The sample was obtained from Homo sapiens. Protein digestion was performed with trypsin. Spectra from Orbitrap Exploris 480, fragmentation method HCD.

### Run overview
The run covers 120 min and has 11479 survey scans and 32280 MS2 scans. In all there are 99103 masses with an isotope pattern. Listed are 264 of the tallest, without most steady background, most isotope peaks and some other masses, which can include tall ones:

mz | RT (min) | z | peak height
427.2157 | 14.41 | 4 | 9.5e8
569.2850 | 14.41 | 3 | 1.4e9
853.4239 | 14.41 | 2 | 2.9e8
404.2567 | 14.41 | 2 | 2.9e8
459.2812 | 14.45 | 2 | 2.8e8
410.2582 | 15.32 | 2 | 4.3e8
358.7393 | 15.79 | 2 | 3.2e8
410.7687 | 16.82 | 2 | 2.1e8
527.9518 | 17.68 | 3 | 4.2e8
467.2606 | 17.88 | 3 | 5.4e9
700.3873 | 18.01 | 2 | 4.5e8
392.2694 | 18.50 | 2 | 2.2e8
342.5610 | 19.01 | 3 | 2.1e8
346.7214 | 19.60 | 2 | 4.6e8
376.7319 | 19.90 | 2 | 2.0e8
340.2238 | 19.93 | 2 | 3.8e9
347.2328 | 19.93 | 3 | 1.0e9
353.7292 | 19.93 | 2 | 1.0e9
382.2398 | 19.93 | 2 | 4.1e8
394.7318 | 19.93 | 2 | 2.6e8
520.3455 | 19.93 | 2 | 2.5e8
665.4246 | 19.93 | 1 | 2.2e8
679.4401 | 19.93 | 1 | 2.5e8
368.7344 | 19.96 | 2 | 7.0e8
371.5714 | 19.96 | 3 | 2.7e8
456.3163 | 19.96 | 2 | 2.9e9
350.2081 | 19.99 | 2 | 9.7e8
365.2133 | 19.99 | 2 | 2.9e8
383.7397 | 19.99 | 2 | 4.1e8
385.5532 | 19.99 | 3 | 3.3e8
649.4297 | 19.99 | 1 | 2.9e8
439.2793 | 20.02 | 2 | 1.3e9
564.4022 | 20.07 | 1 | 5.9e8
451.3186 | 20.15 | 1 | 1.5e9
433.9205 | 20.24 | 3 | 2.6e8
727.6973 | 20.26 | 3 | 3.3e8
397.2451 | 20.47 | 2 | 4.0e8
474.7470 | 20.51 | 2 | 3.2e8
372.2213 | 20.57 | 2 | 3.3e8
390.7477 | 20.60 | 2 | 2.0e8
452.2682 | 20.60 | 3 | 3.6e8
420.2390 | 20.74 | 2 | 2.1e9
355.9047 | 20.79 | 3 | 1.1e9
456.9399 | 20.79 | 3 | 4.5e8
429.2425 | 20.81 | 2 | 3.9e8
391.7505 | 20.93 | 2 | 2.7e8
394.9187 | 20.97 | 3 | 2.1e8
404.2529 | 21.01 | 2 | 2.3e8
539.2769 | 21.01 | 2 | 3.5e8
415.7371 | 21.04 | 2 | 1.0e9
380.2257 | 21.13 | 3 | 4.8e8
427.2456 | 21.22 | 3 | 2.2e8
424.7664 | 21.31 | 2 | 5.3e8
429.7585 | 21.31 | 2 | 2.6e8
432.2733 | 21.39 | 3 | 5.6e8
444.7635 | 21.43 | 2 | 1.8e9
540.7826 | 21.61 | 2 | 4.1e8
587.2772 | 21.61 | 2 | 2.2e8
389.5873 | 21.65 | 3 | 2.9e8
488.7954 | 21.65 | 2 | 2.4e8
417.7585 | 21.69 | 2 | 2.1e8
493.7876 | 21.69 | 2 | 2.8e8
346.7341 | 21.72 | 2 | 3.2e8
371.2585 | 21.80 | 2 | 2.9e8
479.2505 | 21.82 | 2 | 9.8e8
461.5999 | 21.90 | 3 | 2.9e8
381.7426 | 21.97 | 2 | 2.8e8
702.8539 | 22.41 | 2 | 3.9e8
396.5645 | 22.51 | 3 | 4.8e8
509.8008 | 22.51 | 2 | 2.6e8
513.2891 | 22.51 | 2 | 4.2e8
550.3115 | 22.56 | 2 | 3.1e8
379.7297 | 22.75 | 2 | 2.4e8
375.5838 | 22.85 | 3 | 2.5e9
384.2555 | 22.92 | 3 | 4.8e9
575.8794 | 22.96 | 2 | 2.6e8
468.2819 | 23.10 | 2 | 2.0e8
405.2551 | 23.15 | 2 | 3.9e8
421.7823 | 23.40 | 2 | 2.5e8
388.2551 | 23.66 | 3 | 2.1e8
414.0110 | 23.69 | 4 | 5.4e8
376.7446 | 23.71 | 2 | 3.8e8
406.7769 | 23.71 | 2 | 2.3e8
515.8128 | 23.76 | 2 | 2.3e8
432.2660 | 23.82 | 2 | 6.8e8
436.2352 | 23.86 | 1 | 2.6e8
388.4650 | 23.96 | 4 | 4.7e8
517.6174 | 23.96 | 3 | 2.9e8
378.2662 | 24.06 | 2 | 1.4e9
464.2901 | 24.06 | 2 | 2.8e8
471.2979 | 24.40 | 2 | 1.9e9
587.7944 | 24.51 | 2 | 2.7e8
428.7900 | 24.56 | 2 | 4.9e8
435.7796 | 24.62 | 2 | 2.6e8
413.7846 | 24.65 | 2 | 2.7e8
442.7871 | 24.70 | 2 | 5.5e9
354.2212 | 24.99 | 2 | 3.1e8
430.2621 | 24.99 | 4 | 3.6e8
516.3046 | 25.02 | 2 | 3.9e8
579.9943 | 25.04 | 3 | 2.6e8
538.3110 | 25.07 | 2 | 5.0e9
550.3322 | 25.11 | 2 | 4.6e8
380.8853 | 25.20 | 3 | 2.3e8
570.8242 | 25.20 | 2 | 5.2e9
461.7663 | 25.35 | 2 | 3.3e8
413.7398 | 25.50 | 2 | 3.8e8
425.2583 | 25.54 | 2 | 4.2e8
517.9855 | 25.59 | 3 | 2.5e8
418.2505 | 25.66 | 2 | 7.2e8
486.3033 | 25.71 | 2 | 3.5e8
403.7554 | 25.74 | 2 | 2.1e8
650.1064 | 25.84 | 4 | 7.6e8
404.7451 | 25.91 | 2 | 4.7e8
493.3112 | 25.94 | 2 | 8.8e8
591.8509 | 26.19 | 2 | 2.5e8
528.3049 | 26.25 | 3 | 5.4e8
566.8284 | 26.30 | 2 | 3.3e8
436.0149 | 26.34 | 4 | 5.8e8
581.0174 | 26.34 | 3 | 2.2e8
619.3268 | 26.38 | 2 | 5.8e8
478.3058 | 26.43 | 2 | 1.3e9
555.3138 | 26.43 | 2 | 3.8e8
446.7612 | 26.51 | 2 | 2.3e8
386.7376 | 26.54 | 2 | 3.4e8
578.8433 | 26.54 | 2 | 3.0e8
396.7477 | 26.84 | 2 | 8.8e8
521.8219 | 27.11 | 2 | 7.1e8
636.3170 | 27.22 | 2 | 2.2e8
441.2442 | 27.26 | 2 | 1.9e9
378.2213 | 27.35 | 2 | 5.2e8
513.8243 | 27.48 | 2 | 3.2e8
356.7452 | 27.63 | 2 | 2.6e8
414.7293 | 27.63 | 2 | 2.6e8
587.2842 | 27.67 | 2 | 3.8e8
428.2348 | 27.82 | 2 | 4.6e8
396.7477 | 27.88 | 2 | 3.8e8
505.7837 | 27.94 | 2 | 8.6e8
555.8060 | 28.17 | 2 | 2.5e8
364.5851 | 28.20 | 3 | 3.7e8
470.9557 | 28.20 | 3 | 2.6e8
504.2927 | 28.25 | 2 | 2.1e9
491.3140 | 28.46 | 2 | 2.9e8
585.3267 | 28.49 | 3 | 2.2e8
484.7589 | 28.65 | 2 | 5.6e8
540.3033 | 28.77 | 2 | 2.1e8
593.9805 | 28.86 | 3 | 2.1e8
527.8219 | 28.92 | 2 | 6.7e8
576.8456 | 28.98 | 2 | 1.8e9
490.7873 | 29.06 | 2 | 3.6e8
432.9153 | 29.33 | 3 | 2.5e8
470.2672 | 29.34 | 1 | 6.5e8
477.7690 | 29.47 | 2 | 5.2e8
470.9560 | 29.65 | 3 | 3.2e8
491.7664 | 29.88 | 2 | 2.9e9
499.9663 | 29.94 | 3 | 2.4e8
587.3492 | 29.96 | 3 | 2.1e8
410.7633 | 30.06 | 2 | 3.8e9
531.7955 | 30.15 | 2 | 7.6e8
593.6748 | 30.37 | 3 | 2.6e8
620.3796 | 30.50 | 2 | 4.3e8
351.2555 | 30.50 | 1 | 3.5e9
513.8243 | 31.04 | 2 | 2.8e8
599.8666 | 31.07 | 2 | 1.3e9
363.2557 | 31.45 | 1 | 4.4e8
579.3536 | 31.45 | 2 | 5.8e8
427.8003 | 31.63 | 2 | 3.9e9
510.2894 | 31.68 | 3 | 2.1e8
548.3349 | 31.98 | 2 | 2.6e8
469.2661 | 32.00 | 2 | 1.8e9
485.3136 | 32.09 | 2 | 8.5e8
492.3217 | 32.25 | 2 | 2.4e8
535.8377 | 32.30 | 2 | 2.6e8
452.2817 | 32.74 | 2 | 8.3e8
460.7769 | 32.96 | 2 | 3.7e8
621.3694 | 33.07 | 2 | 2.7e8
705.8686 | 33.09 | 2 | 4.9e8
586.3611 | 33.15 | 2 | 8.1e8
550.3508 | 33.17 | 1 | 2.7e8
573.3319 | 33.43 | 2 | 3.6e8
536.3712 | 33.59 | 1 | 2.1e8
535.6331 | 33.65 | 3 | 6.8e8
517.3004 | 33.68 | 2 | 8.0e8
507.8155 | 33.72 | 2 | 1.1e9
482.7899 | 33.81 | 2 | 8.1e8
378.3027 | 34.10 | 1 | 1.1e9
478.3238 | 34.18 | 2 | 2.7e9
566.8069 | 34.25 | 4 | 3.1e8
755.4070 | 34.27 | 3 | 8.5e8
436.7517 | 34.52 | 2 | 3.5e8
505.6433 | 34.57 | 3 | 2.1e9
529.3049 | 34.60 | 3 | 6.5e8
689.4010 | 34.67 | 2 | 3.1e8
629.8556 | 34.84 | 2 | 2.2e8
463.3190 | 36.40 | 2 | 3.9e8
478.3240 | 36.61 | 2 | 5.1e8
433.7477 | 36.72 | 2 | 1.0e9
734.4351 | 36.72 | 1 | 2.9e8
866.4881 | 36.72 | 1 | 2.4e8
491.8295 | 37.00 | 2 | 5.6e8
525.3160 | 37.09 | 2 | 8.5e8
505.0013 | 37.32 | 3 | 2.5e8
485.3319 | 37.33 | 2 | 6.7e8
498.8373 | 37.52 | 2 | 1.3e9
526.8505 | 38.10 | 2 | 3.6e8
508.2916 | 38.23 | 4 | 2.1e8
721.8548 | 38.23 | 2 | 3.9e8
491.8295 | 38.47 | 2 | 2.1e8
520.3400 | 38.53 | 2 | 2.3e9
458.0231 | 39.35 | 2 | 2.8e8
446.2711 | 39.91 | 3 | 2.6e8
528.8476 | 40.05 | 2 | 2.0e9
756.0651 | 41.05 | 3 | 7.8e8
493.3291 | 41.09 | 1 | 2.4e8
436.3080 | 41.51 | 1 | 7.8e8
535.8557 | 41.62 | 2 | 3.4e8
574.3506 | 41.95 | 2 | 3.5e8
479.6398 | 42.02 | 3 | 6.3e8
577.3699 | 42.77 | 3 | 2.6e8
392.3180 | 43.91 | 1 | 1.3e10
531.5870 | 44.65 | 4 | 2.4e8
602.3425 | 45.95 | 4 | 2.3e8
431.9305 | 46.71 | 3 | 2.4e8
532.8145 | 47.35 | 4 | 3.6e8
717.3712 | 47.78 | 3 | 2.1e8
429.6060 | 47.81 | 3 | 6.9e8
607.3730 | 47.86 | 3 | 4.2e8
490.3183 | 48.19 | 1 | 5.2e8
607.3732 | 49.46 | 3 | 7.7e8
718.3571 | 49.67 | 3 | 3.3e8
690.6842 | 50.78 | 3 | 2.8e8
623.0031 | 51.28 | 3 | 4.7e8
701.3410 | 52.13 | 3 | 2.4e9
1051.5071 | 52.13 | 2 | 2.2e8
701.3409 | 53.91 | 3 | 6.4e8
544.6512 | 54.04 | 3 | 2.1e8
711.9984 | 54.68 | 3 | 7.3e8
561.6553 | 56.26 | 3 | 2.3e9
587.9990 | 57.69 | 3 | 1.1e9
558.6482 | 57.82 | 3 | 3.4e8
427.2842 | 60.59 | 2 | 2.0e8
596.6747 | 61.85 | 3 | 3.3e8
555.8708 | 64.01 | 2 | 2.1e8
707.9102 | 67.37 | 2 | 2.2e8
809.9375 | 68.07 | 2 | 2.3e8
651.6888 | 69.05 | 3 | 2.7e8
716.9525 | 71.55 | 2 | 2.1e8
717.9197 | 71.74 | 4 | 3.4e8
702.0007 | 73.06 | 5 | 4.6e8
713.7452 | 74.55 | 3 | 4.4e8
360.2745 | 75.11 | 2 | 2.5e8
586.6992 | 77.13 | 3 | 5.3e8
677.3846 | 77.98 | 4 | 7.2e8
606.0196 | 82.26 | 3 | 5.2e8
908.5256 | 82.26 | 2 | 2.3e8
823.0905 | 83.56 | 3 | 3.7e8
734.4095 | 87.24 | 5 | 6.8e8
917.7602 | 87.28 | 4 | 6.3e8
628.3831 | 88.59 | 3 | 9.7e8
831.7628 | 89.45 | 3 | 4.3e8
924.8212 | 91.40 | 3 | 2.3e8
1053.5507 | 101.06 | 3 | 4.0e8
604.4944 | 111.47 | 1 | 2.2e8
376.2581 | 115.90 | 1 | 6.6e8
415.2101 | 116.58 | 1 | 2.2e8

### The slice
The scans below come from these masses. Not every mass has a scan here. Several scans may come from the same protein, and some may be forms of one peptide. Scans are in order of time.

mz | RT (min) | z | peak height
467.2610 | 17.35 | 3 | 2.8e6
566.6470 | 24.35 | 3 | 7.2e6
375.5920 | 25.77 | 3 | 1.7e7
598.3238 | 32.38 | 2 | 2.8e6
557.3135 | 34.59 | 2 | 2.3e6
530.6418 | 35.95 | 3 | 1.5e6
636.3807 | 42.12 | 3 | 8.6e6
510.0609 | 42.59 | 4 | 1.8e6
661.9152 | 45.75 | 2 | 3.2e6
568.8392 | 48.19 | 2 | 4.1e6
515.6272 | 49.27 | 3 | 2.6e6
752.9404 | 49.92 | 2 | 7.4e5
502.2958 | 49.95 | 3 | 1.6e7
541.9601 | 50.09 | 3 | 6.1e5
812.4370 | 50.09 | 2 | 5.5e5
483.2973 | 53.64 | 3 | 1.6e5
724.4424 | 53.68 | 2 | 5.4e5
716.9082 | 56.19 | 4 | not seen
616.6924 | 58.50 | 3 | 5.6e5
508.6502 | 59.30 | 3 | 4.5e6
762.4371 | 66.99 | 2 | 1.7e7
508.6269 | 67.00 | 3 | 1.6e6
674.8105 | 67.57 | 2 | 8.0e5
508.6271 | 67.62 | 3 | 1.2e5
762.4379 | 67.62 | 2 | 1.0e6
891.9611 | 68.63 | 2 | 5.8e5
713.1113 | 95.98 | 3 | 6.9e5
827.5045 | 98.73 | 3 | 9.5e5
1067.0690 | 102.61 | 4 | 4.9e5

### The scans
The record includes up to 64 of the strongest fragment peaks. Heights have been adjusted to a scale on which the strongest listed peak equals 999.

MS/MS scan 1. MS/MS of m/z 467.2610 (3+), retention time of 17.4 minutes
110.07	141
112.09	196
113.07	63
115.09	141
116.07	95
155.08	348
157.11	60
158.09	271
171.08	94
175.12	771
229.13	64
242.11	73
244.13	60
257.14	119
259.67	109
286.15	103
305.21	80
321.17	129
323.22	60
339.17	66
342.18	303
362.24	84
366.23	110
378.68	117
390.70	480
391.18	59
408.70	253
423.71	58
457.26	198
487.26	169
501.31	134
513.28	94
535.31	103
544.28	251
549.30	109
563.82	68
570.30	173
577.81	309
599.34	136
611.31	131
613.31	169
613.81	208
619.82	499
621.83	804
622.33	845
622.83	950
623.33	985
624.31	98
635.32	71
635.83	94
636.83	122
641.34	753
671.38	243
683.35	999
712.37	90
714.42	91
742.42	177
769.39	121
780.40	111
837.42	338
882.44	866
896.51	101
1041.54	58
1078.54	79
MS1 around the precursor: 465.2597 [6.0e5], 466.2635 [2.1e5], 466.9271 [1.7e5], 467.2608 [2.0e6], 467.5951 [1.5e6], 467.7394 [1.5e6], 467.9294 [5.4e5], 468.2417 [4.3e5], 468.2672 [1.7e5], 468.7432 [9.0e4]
Fragment matches: 623.33 is y6-H2O; 882.44 is y9; 175.12 is y1; 641.34 is y6; 158.09 is y1-NH3; 544.28 is y5; 112.09 is immonium R-NH3; 742.42 is b5-NH3; 501.31 is b2-NH3; 321.17 is y6++; 259.67 is b2++; 549.30 is b9++; 286.15 is y2-NH3; 624.31 is y6-NH3; 362.24 is b1; 305.21 is tag ion; 242.11 is int(SGP); 339.17 is int(SGPP); 157.11 is y1-H2O
Call: (tmtpro)-GRSGPPPGSQR, 0.80; alternatively (tmtpro)-GRSGPPGPSQR, 0.10
These differ by one swap of neighbours.
Protein: Protein NCBP2AS2 (NCBP2AS2, Q69YL0), if the peptide is right

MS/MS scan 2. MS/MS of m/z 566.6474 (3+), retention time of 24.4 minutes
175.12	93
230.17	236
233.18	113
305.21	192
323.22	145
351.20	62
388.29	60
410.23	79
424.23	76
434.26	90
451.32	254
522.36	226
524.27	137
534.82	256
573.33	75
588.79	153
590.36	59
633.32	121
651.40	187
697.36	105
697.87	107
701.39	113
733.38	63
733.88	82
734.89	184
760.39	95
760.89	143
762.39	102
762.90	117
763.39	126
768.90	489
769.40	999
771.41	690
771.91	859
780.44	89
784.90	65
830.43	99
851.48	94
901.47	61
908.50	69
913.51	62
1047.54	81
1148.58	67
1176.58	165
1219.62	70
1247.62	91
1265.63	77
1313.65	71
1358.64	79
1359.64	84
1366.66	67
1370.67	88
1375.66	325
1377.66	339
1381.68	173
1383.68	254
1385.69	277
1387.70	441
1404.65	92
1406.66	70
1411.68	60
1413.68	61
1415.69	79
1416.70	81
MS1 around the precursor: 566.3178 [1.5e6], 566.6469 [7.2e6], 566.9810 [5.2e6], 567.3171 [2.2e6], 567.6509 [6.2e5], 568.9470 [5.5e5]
Fragment matches: 451.32 is y1; 522.36 is y2; 305.21 is tag ion; 651.40 is y3; 1176.58 is b7; 588.79 is b7++; 524.27 is b6++; 701.39 is b3-NH3; 830.43 is b4-NH3; 851.48 is y5; 1247.62 is b8; 434.26 is b1; 780.44 is y4; 1047.54 is b6; 424.23 is b4++; 573.33 is b2-NH3; 1219.62 is a8; 1148.58 is a7; 351.20 is b3-NH3++; 901.47 is b5-NH3; 590.36 is b2
Call: (tmtpro)-ERQEAEEAK(tmtpro), 0.99
Protein: Moesin (MSN, P26038)

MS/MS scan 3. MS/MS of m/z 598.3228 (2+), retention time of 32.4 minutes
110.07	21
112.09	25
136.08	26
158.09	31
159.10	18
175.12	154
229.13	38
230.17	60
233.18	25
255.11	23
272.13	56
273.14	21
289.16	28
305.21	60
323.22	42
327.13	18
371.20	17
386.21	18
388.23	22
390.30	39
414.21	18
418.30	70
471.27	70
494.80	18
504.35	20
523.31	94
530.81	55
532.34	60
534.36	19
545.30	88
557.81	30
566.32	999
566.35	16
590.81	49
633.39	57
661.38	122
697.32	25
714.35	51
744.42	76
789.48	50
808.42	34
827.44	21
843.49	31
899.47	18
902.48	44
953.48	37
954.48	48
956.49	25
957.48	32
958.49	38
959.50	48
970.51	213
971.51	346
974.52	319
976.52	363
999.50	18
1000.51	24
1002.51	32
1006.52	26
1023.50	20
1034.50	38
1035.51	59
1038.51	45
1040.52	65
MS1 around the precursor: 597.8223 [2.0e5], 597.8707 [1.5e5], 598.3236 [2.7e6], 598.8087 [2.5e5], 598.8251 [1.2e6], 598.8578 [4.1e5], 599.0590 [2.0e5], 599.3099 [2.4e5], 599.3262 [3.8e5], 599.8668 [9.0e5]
Fragment matches: 566.32 is precursor-CH4SO++; 175.12 is y1; 661.38 is b3; 744.42 is b4-CH4SO; 418.30 is b1; 471.27 is y4-CH4SO; 532.34 is b2; 305.21 is tag ion; 633.39 is a3; 272.13 is y2-NH3; 714.35 is y6-CH4SO; 390.30 is a1; 808.42 is b4; 843.49 is b5-CH4SO; 158.09 is y1-NH3; 289.16 is y2; 112.09 is immonium R-NH3; 388.23 is y3; 504.35 is a2; 371.20 is y3-NH3
Call: (tmtpro)-INEM(ox)VNR, 0.99
Protein: N-acetyl-D-glucosamine kinase (NAGK, Q9UJ70)

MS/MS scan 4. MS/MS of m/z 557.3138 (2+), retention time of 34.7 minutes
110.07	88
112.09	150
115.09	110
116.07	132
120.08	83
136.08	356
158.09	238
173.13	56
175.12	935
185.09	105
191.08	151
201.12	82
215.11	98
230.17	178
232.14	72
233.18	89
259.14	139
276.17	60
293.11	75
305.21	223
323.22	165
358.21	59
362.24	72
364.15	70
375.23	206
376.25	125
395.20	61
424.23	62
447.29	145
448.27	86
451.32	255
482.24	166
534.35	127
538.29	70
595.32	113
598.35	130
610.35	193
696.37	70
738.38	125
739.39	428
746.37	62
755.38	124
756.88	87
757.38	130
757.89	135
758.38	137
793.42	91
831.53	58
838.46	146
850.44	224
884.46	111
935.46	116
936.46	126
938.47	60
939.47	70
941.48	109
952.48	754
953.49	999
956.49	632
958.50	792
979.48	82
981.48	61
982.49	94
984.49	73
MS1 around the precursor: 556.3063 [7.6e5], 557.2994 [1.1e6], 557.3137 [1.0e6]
Fragment matches: 175.12 is y1; 739.39 is b4; 136.08 is immonium Y; 158.09 is y1-NH3; 305.21 is tag ion; 375.23 is y3; 610.35 is b3; 112.09 is immonium R-NH3; 838.46 is b5; 447.29 is b2; 259.14 is y2-NH3; 376.25 is b1; 738.38 is y6; 364.15 is int(AYE); 276.17 is y2; 358.21 is y3-NH3
Call: (tmtpro)-AAYEVTR, 0.99
Protein: Syntaxin-binding protein 2 (STXBP2, Q15833)

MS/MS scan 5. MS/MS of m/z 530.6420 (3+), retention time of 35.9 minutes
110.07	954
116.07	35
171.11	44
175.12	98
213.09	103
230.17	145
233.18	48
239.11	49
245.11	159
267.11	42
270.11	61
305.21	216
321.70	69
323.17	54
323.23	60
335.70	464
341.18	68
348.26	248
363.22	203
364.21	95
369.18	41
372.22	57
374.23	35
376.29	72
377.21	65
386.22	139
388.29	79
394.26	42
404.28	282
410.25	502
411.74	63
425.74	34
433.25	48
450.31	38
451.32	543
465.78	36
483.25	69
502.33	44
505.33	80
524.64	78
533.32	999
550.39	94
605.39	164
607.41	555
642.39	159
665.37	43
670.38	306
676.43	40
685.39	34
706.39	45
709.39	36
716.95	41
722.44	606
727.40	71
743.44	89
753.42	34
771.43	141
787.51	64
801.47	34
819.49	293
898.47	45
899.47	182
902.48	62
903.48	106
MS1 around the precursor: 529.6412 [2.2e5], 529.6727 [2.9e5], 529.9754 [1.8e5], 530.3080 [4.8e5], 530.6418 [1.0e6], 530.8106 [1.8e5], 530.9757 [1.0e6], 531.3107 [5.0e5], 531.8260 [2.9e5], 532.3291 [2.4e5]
Fragment matches: 533.32 is b2; 110.07 is immonium H; 722.44 is y4; 607.41 is y3; 451.32 is y1; 410.25 is y5++; 335.70 is b3++; 670.38 is b3; 819.49 is y5; 404.28 is b1; 305.21 is tag ion; 642.39 is a3; 771.43 is b4; 386.22 is b4++; 213.09 is int(PD); 550.39 is y2; 743.44 is a4; 505.33 is a2; 524.64 is precursor-H2O+++; 376.29 is a1; 483.25 is b6-H2O++; 377.21 is b4-H2O++; 270.11 is int(PDG); 239.11 is int(HT); 267.11 is int(EH); 369.18 is int(PDGV); 425.74 is b5-H2O++; 801.47 is y5-H2O; 753.42 is b4-H2O
Call: (tmtpro)-VEHTPDGVK(tmtpro), 0.99
Protein: Glycogen phosphorylase, brain form (PYGB, P11216)

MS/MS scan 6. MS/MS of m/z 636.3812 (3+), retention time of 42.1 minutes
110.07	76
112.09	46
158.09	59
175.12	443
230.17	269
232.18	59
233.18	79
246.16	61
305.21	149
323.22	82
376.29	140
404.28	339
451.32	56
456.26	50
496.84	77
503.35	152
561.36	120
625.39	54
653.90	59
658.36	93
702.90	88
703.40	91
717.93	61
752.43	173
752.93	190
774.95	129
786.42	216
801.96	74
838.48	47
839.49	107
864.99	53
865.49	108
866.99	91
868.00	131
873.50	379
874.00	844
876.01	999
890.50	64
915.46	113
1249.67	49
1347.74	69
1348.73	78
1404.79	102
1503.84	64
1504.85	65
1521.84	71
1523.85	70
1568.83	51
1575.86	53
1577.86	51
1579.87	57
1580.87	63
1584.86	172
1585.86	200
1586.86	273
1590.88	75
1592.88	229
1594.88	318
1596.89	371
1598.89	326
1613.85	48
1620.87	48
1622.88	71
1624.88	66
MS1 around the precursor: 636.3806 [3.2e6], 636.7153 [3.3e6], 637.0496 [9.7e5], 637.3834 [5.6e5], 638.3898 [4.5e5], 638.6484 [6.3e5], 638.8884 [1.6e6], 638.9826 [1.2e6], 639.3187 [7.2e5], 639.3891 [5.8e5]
Fragment matches: 175.12 is y1; 404.28 is b1; 786.42 is y7; 752.93 is y11++ iso1; 752.43 is y11++; 503.35 is b2; 305.21 is tag ion; 376.29 is a1; 774.95 is b9++; 561.36 is b5++; 915.46 is y8; 1404.79 is y10; 658.36 is y6; 703.40 is y10++ iso1; 702.90 is y10++; 496.84 is b4++; 1504.85 is y11 iso1; 1503.84 is y11; 246.16 is y2; 717.93 is b8++; 158.09 is y1-NH3; 653.90 is b7++; 625.39 is b6++; 456.26 is y4-NH3; 112.09 is immonium R-NH3
Call: (tmtpro)-VVGK(tmtpro)EQGQNLAR, 0.99
Protein: Ras-related protein Rap-1A (RAP1A, P62834) (or a close relative)

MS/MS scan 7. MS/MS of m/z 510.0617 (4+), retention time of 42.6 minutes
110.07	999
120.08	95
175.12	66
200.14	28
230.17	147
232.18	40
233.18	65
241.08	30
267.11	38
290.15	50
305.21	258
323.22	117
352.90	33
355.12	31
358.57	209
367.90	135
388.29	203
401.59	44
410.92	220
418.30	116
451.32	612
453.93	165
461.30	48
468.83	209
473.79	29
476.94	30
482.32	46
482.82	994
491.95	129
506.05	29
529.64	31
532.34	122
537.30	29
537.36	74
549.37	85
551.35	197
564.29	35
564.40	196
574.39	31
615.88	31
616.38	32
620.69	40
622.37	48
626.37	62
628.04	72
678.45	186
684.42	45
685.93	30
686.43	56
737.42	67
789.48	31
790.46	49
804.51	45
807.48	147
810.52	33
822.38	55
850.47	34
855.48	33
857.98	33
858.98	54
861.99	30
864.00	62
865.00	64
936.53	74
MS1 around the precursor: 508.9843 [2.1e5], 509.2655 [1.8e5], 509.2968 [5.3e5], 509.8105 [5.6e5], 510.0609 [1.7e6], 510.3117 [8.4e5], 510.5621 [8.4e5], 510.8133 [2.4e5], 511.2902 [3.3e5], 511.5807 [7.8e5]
Fragment matches: 110.07 is immonium H; 482.82 is b3++; 451.32 is y1; 305.21 is tag ion; 410.92 is b5+++; 551.35 is b4++; 564.40 is y2; 678.45 is y3; 453.93 is b6+++; 807.48 is y4; 367.90 is b4+++; 491.95 is b7+++; 532.34 is b2; 418.30 is b1; 936.53 is y5; 737.42 is b7++; 790.46 is y4-NH3; 267.11 is int(HE); 616.38 is b5++ iso1; 615.88 is b5++; 789.48 is y4-H2O; 529.64 is b8+++; 537.30 is y6++
Call: (tmtpro)-LNK(tmtpro)HEENLK(tmtpro), 0.99
Protein: Large ribosomal subunit protein uL29 (RPL35, P42766)

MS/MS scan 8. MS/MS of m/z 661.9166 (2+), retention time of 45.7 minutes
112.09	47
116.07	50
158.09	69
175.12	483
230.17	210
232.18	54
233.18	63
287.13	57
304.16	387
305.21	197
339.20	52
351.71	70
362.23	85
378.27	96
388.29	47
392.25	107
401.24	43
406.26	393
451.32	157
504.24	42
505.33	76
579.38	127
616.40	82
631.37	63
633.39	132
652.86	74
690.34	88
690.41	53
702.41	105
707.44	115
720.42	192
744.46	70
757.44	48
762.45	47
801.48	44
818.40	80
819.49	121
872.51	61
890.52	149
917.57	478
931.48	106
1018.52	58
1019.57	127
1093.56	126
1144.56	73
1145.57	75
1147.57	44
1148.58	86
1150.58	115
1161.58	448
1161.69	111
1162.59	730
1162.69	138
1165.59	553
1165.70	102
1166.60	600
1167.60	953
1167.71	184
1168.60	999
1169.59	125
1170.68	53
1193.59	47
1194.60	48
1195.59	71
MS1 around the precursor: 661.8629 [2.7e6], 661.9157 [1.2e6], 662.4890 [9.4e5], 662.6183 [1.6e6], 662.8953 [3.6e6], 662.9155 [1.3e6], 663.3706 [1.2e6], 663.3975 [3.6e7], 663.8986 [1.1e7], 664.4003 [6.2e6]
Fragment matches: 917.57 is y6; 406.26 is b1; 305.21 is tag ion; 451.32 is y1; 579.38 is y2; 707.44 is y4; 378.27 is a1; 616.40 is b3; 744.46 is b5; 872.51 is b6; 690.41 is y4-NH3
Call: (tmtpro)-TLPAGQK(tmtpro), 0.65
Protein: PH and SEC7 domain-containing protein 3 (PSD3, Q9NYI0) (or a close relative), if the peptide is right
Likely also present: (tmtpro)-SLQSVAEER, charge 2, m/z 661.86; its peaks: 175.12 is y1; 304.16 is y2; 504.24 is y4; 505.33 is b2; 633.39 is b3; 690.34 is y6; 720.42 is b4; 818.40 is y7; 819.49 is b5; 890.52 is b6; 931.48 is y8; 1019.57 is b7

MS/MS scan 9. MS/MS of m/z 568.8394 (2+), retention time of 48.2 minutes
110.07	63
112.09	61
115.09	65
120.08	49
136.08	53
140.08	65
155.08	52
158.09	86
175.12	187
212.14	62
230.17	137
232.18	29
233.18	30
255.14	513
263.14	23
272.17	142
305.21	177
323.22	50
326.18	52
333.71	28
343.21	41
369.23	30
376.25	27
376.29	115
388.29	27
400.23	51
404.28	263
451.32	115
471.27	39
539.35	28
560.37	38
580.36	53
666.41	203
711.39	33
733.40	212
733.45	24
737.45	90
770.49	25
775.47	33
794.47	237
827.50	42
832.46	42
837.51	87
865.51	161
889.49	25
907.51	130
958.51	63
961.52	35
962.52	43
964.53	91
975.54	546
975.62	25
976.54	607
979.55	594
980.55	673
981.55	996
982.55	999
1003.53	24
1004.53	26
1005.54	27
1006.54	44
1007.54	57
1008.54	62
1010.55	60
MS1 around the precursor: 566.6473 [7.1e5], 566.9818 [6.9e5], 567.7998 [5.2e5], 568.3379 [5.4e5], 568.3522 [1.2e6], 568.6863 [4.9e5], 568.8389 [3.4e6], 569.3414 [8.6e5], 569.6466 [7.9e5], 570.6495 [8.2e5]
Fragment matches: 255.14 is y2-NH3; 404.28 is b1; 794.47 is b5; 733.40 is y7; 666.41 is b3; 175.12 is y1; 305.21 is tag ion; 865.51 is b6; 272.17 is y2; 376.29 is a1; 737.45 is b4; 837.51 is a6; 158.09 is y1-NH3; 112.09 is immonium R-NH3; 136.08 is immonium Y; 326.18 is y3-NH3; 400.23 is y4; 343.21 is y3; 471.27 is y5; 539.35 is a2
Call: (tmtpro)-VYVAGAPR, 0.99
Protein: Integrin alpha-11 (ITGA11, Q9UKX5)

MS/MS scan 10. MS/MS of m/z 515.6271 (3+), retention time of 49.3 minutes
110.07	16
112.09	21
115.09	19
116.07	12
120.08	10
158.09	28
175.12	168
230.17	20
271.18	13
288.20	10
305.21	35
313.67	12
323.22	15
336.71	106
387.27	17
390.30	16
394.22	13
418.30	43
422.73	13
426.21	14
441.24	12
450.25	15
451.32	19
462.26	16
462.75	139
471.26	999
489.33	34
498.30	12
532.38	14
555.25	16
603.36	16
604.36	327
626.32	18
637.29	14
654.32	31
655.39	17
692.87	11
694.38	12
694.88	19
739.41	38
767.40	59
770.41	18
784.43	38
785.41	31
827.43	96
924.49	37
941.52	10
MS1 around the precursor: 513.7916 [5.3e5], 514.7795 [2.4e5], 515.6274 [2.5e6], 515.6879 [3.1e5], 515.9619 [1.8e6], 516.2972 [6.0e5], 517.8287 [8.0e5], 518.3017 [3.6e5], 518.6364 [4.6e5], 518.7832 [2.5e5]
Fragment matches: 471.26 is y8++; 604.36 is b3; 175.12 is y1; 462.75 is y8-NH3++; 336.71 is y5++; 827.43 is y7-NH3; 418.30 is b1; 924.49 is y8-NH3; 305.21 is tag ion; 489.33 is b2; 654.32 is int(PGDREV); 158.09 is y1-NH3; 112.09 is immonium R-NH3; 770.41 is y6-NH3; 387.27 is y3; 655.39 is y5-NH3; 555.25 is int(PGDRE); 390.30 is a1; 462.26 is y8-H2O++; 426.21 is int(PGDR); 422.73 is y7++; 271.18 is y2-NH3; 394.22 is y6++; 498.30 is y4-H2O; 288.20 is y2; 941.52 is y8
Call: (tmtpro)-LADPGDREVLR, 0.99
Protein: Phospholipid scramblase 3 (PLSCR3, Q9NRY6)

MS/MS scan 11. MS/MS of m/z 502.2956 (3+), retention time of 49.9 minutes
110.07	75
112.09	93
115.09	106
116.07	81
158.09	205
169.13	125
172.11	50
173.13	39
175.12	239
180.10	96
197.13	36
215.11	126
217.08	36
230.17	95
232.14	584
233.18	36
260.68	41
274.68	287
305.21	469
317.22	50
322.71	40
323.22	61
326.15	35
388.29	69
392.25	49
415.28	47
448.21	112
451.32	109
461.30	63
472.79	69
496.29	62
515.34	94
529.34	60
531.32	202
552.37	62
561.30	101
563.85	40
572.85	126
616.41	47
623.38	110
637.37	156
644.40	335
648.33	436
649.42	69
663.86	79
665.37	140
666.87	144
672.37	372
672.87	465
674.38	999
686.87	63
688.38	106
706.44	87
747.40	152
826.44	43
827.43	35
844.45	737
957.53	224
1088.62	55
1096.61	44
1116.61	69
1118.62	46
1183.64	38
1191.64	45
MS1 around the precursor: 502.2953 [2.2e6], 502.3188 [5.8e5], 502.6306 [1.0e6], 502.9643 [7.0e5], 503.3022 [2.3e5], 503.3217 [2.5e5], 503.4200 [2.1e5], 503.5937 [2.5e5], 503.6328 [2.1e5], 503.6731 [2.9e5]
Fragment matches: 844.45 is y8; 232.14 is y2; 305.21 is tag ion; 648.33 is y6; 644.40 is b3-NH3; 274.68 is b2++; 175.12 is y1; 957.53 is y9; 158.09 is y1-NH3; 531.32 is b2-NH3; 637.37 is b9++; 747.40 is y7; 215.11 is y2-NH3; 572.85 is b8++; 169.13 is int(PV-CO); 448.21 is y4; 561.30 is y5; 112.09 is immonium R-NH3; 472.79 is b6++; 496.29 is precursor-H2O+++; 529.34 is b7++; 392.25 is b1; 1096.61 is y10-NH3; 826.44 is y8-H2O; 322.71 is b3-NH3++; 563.85 is b8-H2O++; 217.08 is int(SE); 197.13 is int(PV); 827.43 is y8-NH3
Call: (tmtpro)-SRLPVSLSEGR, 0.99
Protein: IgGFc-binding protein (FCGBP, Q9Y6R7)

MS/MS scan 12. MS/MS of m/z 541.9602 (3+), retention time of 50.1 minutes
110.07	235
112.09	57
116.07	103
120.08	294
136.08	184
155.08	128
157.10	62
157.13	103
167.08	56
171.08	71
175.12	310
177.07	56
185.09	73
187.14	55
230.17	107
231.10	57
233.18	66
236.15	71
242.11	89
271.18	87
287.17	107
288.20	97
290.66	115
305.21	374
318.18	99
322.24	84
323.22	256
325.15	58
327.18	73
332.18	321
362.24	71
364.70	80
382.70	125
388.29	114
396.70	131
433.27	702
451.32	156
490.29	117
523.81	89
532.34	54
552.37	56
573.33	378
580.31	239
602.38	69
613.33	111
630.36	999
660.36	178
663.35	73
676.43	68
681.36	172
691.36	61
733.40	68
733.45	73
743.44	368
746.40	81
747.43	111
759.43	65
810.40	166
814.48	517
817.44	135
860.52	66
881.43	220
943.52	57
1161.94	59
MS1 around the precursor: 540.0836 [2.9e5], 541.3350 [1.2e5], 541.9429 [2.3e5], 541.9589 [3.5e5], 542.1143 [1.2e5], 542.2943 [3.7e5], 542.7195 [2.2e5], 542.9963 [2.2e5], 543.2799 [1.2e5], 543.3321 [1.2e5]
Fragment matches: 630.36 is y6; 433.27 is b1; 814.48 is y8; 573.33 is y5; 305.21 is tag ion; 743.44 is y7; 175.12 is y1; 580.31 is b2; 881.43 is b5; 681.36 is b3; 810.40 is b4; 817.44 is b5-CH4SO; 155.08 is int(GP); 613.33 is y6-NH3; 287.17 is y5++; 288.20 is y2; 242.11 is int(GPS); 271.18 is y2-NH3; 746.40 is b4-CH4SO; 185.09 is int(PS); 663.35 is b3-H2O; 157.10 is int(PS-CO); 112.09 is immonium R-NH3; 943.52 is y9; 231.10 is int(TE); 167.08 is int(PS-H2O)
Call: (tmtpro)-QM(ox)TEAIGPSTIR, 0.99
Protein: Major vault protein (MVP, Q14764)

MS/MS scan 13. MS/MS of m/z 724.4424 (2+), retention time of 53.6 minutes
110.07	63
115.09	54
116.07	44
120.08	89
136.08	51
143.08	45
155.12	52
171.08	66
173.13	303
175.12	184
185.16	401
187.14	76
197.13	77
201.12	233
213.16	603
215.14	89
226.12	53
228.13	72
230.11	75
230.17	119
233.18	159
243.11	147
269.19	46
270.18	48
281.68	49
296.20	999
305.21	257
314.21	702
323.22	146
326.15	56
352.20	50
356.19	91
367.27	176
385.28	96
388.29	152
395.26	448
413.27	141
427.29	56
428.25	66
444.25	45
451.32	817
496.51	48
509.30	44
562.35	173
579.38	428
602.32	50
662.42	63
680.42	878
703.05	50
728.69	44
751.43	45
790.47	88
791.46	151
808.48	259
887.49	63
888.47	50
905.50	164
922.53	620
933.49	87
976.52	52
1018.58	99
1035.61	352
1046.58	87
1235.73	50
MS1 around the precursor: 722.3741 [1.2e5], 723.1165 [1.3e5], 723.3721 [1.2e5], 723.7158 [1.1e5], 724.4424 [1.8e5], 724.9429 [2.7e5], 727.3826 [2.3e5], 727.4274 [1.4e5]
Fragment matches: 296.20 is b3-H2O; 680.42 is y3; 451.32 is y1; 314.21 is b3; 922.53 is y5; 213.16 is b2; 395.26 is b4-H2O; 579.38 is y2; 185.16 is a2; 1035.61 is y6; 173.13 is int(TV-CO); 808.48 is y4; 305.21 is tag ion; 201.12 is int(TV); 562.35 is y2-NH3; 905.50 is y5-NH3; 791.46 is y4-NH3; 243.11 is int(NQ); 413.27 is b4; 1018.58 is y6-NH3; 385.28 is a4; 356.19 is int(INQ); 215.14 is int(LT); 790.47 is y4-H2O; 197.13 is int(LT-H2O); 187.14 is int(LT-CO); 230.11 is int(QT); 228.13 is int(IN); 428.25 is int(TVIN); 662.42 is y3-H2O; 427.29 is int(LTVI); 1235.73 is y8; 751.43 is b7-NH3; 509.30 is y6-H2O++
Call: VLTVINQTQK(tmtpro), 0.99
Protein: Large ribosomal subunit protein uL29 (RPL35, P42766)

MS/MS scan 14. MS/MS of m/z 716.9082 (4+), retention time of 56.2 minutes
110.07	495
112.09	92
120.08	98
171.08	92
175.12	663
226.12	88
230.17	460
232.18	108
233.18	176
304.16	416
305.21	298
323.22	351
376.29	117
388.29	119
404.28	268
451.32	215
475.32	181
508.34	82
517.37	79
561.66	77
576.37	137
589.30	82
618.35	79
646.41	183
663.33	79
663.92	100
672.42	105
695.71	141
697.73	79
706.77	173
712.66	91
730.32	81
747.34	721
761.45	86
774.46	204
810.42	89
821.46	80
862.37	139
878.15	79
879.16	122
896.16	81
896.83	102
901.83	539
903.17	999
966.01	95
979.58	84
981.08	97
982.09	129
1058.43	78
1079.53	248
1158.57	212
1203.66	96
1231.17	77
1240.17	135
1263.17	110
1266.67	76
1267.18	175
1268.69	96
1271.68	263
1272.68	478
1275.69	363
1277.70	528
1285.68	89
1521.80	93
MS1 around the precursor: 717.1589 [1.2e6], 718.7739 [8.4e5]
Fragment matches: 747.34 is y5; 175.12 is y1; 110.07 is immonium H; 304.16 is y2; 305.21 is tag ion; 404.28 is b1; 774.46 is b4; 646.41 is b3; 706.77 is b10+++; 862.37 is y6; 376.29 is a1; 672.42 is b6++; 1521.80 is y9; 112.09 is immonium R-NH3; 712.66 is precursor-NH3++++; 730.32 is y5-NH3; 697.73 is y11+++; 517.37 is b2; 1231.17 is y14++
Call: (tmtpro)-VLEQHK(tmtpro)LNK(tmtpro)DQWEER, 0.99
Protein: Moesin (MSN, P26038)

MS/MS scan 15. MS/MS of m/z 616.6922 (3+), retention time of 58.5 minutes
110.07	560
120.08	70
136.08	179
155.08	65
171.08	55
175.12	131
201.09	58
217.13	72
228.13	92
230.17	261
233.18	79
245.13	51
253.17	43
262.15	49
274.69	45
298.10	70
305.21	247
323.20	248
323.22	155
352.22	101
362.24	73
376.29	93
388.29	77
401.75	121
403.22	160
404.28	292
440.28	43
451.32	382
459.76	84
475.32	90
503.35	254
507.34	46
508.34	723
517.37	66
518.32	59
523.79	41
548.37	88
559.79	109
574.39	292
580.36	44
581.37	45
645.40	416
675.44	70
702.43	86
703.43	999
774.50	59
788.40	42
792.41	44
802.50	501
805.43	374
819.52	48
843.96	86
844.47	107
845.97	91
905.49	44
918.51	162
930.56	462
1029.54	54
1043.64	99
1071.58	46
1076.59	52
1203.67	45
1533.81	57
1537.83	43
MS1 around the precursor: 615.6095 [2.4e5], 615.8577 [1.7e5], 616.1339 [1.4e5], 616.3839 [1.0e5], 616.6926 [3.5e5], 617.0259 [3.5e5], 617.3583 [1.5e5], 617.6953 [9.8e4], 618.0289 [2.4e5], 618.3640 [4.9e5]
Fragment matches: 703.43 is b4; 508.34 is y2; 110.07 is immonium H; 802.50 is b5; 930.56 is b6; 645.40 is y3; 451.32 is y1; 805.43 is y4; 404.28 is b1; 574.39 is b3; 503.35 is b2; 323.20 is y3++; 305.21 is tag ion; 918.51 is y5; 403.22 is y4++; 1043.64 is b7; 376.29 is a1; 228.13 is int(VQ); 459.76 is y5++; 298.10 is int(C(cam)H); 675.44 is a4; 774.50 is a5; 201.09 is int(AE); 1029.54 is y6-NH3; 1203.67 is b8; 788.40 is y4-NH3; 523.79 is y6++
Call: (tmtpro)-VVAEVQIC(cam)HGK(tmtpro), 0.99
Protein: IgGFc-binding protein (FCGBP, Q9Y6R7)

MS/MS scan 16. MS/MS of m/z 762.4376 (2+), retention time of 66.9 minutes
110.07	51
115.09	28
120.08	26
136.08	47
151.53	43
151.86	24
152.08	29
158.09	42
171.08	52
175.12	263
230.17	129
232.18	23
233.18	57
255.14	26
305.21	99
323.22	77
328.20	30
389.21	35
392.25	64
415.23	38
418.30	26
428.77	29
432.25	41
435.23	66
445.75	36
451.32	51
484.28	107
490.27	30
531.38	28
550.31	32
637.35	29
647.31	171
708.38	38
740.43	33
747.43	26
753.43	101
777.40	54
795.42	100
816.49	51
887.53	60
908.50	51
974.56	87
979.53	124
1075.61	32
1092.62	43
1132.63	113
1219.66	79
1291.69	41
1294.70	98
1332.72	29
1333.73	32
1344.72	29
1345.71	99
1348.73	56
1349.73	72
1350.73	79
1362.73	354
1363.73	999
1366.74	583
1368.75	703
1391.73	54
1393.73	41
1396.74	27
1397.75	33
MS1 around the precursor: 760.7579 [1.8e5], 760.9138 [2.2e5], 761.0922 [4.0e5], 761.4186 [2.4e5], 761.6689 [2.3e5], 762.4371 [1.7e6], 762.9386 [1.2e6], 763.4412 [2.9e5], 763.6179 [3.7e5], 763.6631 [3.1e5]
Fragment matches: 175.12 is y1; 979.53 is b8; 1132.63 is y12; 753.43 is precursor-H2O++; 795.42 is b6; 305.21 is tag ion; 974.56 is y10; 392.25 is b1; 887.53 is y9; 777.40 is b6-H2O; 816.49 is y8; 908.50 is b7; 1092.62 is b9; 158.09 is y1-NH3; 432.25 is y4; 708.38 is b5; 415.23 is y4-NH3; 1075.61 is y11; 550.31 is b3; 328.20 is y3-NH3; 637.35 is b4
Call: (tmtpro)-SGTSASLAISGLR, 0.99
Protein: Immunoglobulin lambda variable 1-47 (IGLV1-47, P01700)

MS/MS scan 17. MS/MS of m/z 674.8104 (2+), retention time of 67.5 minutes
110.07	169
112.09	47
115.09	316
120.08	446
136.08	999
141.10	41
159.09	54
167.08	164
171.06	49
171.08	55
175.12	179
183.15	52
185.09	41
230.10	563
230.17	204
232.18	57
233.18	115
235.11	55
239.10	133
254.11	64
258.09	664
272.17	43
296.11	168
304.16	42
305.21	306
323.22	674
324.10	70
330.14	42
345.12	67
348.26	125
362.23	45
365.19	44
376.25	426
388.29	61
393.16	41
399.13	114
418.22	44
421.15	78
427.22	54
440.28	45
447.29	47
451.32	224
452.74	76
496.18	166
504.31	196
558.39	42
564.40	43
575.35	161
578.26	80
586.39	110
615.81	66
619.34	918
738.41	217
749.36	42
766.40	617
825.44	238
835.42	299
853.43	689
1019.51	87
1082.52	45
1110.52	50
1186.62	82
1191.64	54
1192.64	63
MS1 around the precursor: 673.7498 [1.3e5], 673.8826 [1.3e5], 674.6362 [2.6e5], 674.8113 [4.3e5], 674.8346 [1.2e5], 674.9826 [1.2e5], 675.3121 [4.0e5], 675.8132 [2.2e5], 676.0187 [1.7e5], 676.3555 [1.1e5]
Fragment matches: 136.08 is immonium Y; 619.34 is b3; 853.43 is b5; 258.09 is int(PC(cam)); 766.40 is b4; 230.10 is int(PC(cam)-CO); 120.08 is immonium F; 376.25 is b1; 305.21 is tag ion; 835.42 is b5-H2O; 825.44 is a5; 738.41 is a4; 504.31 is b2; 296.11 is int(C(cam)Y-CO); 496.18 is y4; 167.08 is int(SP-H2O); 239.10 is y2; 348.26 is a1; 399.13 is y3; 421.15 is int(PC(cam)Y); 324.10 is int(C(cam)Y); 345.12 is int(SPC(cam)); 235.11 is int(FS); 1110.52 is b7; 1082.52 is a7; 185.09 is int(SP)
Call: (tmtpro)-AQDFSPC(cam)YG, 0.99
Protein: IgGFc-binding protein (FCGBP, Q9Y6R7)

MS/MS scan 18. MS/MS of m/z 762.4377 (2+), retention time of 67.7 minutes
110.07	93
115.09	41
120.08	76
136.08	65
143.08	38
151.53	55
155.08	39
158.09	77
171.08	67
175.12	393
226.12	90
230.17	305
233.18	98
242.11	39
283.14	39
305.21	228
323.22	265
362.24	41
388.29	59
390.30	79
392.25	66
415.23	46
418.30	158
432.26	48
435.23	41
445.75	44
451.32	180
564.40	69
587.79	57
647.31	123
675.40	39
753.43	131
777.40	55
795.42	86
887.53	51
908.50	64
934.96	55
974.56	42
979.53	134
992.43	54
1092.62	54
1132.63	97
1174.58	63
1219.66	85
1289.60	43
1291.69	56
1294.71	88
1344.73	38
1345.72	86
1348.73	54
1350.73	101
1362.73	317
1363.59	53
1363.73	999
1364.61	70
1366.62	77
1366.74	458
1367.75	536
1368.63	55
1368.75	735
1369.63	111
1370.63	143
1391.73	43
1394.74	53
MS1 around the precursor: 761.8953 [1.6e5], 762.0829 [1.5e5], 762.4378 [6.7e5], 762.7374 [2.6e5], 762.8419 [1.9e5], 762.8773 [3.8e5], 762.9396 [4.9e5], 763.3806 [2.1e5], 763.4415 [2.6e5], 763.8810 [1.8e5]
The same precursor as scan 16. Recurring here: scan 16's b7, b8, b9, y1, y4, y9, y10 and y12.
Fragment matches: 175.12 is y1; 305.21 is tag ion; 979.53 is b8; 753.43 is precursor-H2O++; 1132.63 is y12; 795.42 is b6; 158.09 is y1-NH3; 392.25 is b1; 908.50 is b7; 777.40 is b6-H2O; 1092.62 is b9; 887.53 is y9; 432.26 is y4; 415.23 is y4-NH3; 974.56 is y10
Call: (tmtpro)-SGTSASLAISGLR, 0.99
Protein: Immunoglobulin lambda variable 1-47 (IGLV1-47, P01700)

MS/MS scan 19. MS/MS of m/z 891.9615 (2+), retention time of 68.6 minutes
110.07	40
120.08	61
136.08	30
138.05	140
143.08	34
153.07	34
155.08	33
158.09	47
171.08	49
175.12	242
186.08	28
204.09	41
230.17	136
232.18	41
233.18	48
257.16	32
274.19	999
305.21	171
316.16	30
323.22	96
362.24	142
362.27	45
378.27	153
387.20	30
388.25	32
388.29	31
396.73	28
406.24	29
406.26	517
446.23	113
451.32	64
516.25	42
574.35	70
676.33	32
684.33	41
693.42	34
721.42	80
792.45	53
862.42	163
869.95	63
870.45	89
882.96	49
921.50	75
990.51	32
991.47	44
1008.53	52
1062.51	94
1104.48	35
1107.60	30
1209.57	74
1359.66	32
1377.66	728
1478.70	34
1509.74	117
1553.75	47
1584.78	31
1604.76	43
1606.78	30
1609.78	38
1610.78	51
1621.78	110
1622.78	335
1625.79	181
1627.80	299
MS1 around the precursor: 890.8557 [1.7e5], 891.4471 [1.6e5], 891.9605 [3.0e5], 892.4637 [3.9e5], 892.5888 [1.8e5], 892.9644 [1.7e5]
Fragment matches: 274.19 is y2; 1377.66 is y13; 406.26 is b1; 175.12 is y1; 305.21 is tag ion; 862.42 is y8; 378.27 is a1; 1509.74 is b12; 446.23 is y4; 1062.51 is y10; 721.42 is b4; 921.50 is b6; 1209.57 is y11; 574.35 is b3; 120.08 is immonium F; 792.45 is b5; 1008.53 is b7; 882.96 is precursor-H2O++; 158.09 is y1-NH3; 991.47 is y9; 516.25 is int(PAFAE); 693.42 is a4; 676.33 is y6; 1359.66 is y13-H2O; 990.51 is b7-H2O; 257.16 is y2-NH3; 1107.60 is b8; 316.16 is int(PAF); 387.20 is int(PAFA)
Call: (tmtpro)-TPAFAESVTEGDVR, 0.99
Protein: Dihydrolipoyllysine-residue succinyltransferase component of 2-oxoglutarate dehydrogenase complex, mitochondrial (DLST, P36957)

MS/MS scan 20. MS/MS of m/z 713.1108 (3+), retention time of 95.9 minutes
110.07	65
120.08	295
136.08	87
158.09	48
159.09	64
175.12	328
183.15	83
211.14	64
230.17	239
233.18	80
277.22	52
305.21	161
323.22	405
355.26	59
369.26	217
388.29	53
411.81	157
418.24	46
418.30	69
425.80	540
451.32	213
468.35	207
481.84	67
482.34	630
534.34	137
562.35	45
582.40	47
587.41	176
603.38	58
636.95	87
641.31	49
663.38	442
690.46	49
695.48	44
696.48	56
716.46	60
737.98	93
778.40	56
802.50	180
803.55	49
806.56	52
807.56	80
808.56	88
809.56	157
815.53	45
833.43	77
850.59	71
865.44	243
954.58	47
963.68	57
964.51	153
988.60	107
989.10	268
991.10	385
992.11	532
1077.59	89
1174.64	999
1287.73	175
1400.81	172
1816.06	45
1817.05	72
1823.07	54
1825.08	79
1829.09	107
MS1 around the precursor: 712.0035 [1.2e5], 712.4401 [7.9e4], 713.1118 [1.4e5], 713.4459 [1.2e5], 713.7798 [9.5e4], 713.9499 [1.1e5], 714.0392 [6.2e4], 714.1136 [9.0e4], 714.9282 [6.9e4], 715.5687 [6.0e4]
Fragment matches: 1174.64 is y10; 482.34 is b3++; 425.80 is b2++; 663.38 is y5; 175.12 is y1; 120.08 is immonium F; 865.44 is y7; 369.26 is b1++; 802.50 is b9++; 587.41 is b5++; 1287.73 is y11; 1400.81 is y12; 305.21 is tag ion; 964.51 is y8; 534.34 is y4; 737.98 is b8++; 1077.59 is y9; 636.95 is b6++; 183.15 is int(LP-CO); 850.59 is b2; 211.14 is int(LP); 963.68 is b3; 778.40 is y6; 641.31 is int(PLVSDE); 158.09 is y1-NH3; 418.24 is y3-NH3
Call: (tmtpro)-K(tmtpro)LLPLVSDEVFIR, 0.99
Protein: Glycogen phosphorylase, brain form (PYGB, P11216)

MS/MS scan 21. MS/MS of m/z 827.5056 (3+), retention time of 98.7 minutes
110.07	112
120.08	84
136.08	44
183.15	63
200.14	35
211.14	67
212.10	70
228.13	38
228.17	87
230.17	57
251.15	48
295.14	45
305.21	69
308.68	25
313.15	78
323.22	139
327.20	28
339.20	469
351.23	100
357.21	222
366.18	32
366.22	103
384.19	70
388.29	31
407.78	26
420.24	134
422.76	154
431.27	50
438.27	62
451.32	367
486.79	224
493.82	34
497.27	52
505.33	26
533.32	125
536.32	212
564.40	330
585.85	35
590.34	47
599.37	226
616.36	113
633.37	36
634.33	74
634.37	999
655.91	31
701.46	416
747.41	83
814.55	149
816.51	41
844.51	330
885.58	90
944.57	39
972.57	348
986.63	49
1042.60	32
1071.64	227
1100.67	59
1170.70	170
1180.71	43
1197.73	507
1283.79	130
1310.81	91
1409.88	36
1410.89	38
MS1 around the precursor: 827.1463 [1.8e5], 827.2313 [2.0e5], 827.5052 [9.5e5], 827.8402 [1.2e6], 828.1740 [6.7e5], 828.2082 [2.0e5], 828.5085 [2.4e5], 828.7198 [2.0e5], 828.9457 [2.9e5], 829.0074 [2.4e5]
Fragment matches: 634.37 is b3; 1197.73 is y8; 339.20 is int(PLQ); 701.46 is y3; 451.32 is y1; 972.57 is b6; 564.40 is y2; 844.51 is b5; 1071.64 is b7; 599.37 is y8++; 1170.70 is b8; 814.55 is y4; 420.24 is b1; 1283.79 is b9; 533.32 is b2; 616.36 is b3-H2O; 110.07 is immonium H; 351.23 is y3++; 1310.81 is y9; 885.58 is y5; 313.15 is int(PNT); 634.33 is int(PNTALH); 212.10 is int(PN); 384.19 is int(PNTA); 305.21 is tag ion; 211.14 is int(PL); 183.15 is int(PL-CO); 438.27 is int(PLQV); 1100.67 is y7; 497.27 is int(PNTAL); 986.63 is y6; 251.15 is int(LH); 295.14 is int(PNT-H2O); 1180.71 is y8-NH3; 816.51 is a5; 944.57 is a6; 228.13 is int(QV); 1410.89 is y10 iso1; 1409.88 is y10; 200.14 is int(QV-CO); 493.82 is y6++; 655.91 is y9++; 327.20 is int(QVV); 505.33 is a2; 407.78 is y4++
Call: (tmtpro)-DITPLQVVLPNTALHLK(tmtpro), 0.99
Protein: Major vault protein (MVP, Q14764)

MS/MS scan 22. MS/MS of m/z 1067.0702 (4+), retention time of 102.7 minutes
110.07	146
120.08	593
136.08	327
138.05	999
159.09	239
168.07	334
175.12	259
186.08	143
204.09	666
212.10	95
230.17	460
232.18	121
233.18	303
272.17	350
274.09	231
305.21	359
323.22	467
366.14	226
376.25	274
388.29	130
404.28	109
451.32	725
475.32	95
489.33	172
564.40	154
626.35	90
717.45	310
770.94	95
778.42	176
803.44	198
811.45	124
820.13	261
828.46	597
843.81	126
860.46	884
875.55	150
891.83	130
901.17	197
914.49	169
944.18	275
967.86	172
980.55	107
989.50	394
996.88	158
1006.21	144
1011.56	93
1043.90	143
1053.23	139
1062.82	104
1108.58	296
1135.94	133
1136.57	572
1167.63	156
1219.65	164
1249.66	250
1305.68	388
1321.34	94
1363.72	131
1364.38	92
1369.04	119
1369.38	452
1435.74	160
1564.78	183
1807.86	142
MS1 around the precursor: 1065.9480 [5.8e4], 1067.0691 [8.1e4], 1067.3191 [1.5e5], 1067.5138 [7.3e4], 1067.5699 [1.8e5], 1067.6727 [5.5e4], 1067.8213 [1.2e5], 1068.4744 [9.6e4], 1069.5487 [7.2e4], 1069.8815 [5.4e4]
Fragment matches: 860.46 is y8; 828.46 is b9++; 120.08 is immonium F; 1136.57 is y10; 989.50 is y9; 1305.68 is y21++; 305.21 is tag ion; 272.17 is y2; 136.08 is immonium Y; 717.45 is b4; 1108.58 is b7; 944.18 is b18+++; 376.25 is b1; 820.13 is b14+++; 175.12 is y1; 1249.66 is y11; 159.09 is immonium W; 803.44 is y7; 901.17 is b17+++; 1564.78 is y13; 489.33 is b2; 914.49 is b11++; 1219.65 is y19++; 1435.74 is y12; 1006.21 is b19+++; 1043.90 is b20+++; 1807.86 is y16; 1053.23 is y23+++; 1135.94 is b22+++; 843.81 is b15+++; 1062.82 is precursor-NH3++++; 212.10 is int(GPG); 770.94 is b8++; 1364.38 is b29+++
Call: (tmtpro)-ALLDFEDK(tmtpro)DGDK(tmtpro)VVAGDEWLFEGPGTYIPR, 0.99
Protein: Major vault protein (MVP, Q14764)

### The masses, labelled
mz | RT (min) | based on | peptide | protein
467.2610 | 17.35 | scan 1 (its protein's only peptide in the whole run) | (tmtpro)-GRSGPPPGSQR (uncertain) | NCBP2AS2, if the peptide is right (rests on one peptide)
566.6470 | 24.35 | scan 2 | (tmtpro)-ERQEAEEAK(tmtpro) | MSN
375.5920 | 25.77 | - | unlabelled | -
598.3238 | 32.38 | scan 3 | (tmtpro)-INEM(ox)VNR | NAGK
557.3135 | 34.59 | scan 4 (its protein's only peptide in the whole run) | (tmtpro)-AAYEVTR | STXBP2 (rests on one peptide)
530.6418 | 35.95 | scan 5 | (tmtpro)-VEHTPDGVK(tmtpro) | PYGB
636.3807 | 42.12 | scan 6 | (tmtpro)-VVGK(tmtpro)EQGQNLAR | RAP1A (or a close relative)
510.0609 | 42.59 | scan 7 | (tmtpro)-LNK(tmtpro)HEENLK(tmtpro) | RPL35
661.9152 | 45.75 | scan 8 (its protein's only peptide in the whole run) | (tmtpro)-TLPAGQK(tmtpro) (uncertain) | PSD3 (or a close relative), if the peptide is right (rests on one peptide)
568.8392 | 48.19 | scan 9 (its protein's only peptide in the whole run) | (tmtpro)-VYVAGAPR | ITGA11 (rests on one peptide)
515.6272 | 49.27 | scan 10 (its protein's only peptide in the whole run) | (tmtpro)-LADPGDREVLR | PLSCR3 (rests on one peptide)
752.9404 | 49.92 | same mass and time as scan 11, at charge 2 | (tmtpro)-SRLPVSLSEGR | FCGBP
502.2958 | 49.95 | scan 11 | (tmtpro)-SRLPVSLSEGR | FCGBP
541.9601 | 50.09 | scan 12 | (tmtpro)-QM(ox)TEAIGPSTIR | MVP
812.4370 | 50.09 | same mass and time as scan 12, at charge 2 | (tmtpro)-QM(ox)TEAIGPSTIR | MVP
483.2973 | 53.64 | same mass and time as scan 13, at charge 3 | VLTVINQTQK(tmtpro) | RPL35
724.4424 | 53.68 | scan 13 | VLTVINQTQK(tmtpro) | RPL35
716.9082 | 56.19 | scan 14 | (tmtpro)-VLEQHK(tmtpro)LNK(tmtpro)DQWEER | MSN
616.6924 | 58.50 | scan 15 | (tmtpro)-VVAEVQIC(cam)HGK(tmtpro) | FCGBP
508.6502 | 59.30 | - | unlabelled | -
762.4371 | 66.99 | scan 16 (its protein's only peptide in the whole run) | (tmtpro)-SGTSASLAISGLR | IGLV1-47 (rests on one peptide)
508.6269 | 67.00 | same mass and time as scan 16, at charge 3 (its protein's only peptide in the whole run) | (tmtpro)-SGTSASLAISGLR | IGLV1-47 (rests on one peptide)
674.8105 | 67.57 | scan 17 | (tmtpro)-AQDFSPC(cam)YG | FCGBP
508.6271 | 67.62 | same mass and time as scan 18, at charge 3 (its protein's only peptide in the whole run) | (tmtpro)-SGTSASLAISGLR | IGLV1-47 (rests on one peptide)
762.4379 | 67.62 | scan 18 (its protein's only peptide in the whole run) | (tmtpro)-SGTSASLAISGLR | IGLV1-47 (rests on one peptide)
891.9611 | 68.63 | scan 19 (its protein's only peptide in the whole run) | (tmtpro)-TPAFAESVTEGDVR | DLST (rests on one peptide)
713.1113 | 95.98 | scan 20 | (tmtpro)-K(tmtpro)LLPLVSDEVFIR | PYGB
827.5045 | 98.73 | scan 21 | (tmtpro)-DITPLQVVLPNTALHLK(tmtpro) | MVP
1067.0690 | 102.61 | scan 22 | (tmtpro)-ALLDFEDK(tmtpro)DGDK(tmtpro)VVAGDEWLFEGPGTYIPR | MVP

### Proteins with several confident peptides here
- Scans 2 and 14: 2 peptides of Moesin (MSN, P26038). These scans cover residues 157-171 and 392-400 of its 577 residues.
- Scans 5 and 20: 2 peptides of Glycogen phosphorylase, brain form (PYGB, P11216). These scans cover residues 207-215 and 521-533 of its 843 residues.
- Scans 7 and 13: 2 peptides of Large ribosomal subunit protein uL29 (RPL35, P42766). These scans cover residues 57-66 and 95-103 of its 123 residues.
- Scans 11, 15 and 17: 3 peptides of IgGFc-binding protein (FCGBP, Q9Y6R7). These scans cover residues 557-567, 5277-5287 and 5397-5405 of its 5405 residues.
- Scans 12, 21 and 22: 3 peptides of Major vault protein (MVP, Q14764). These scans cover residues 108-154 and 797-808 of its 893 residues.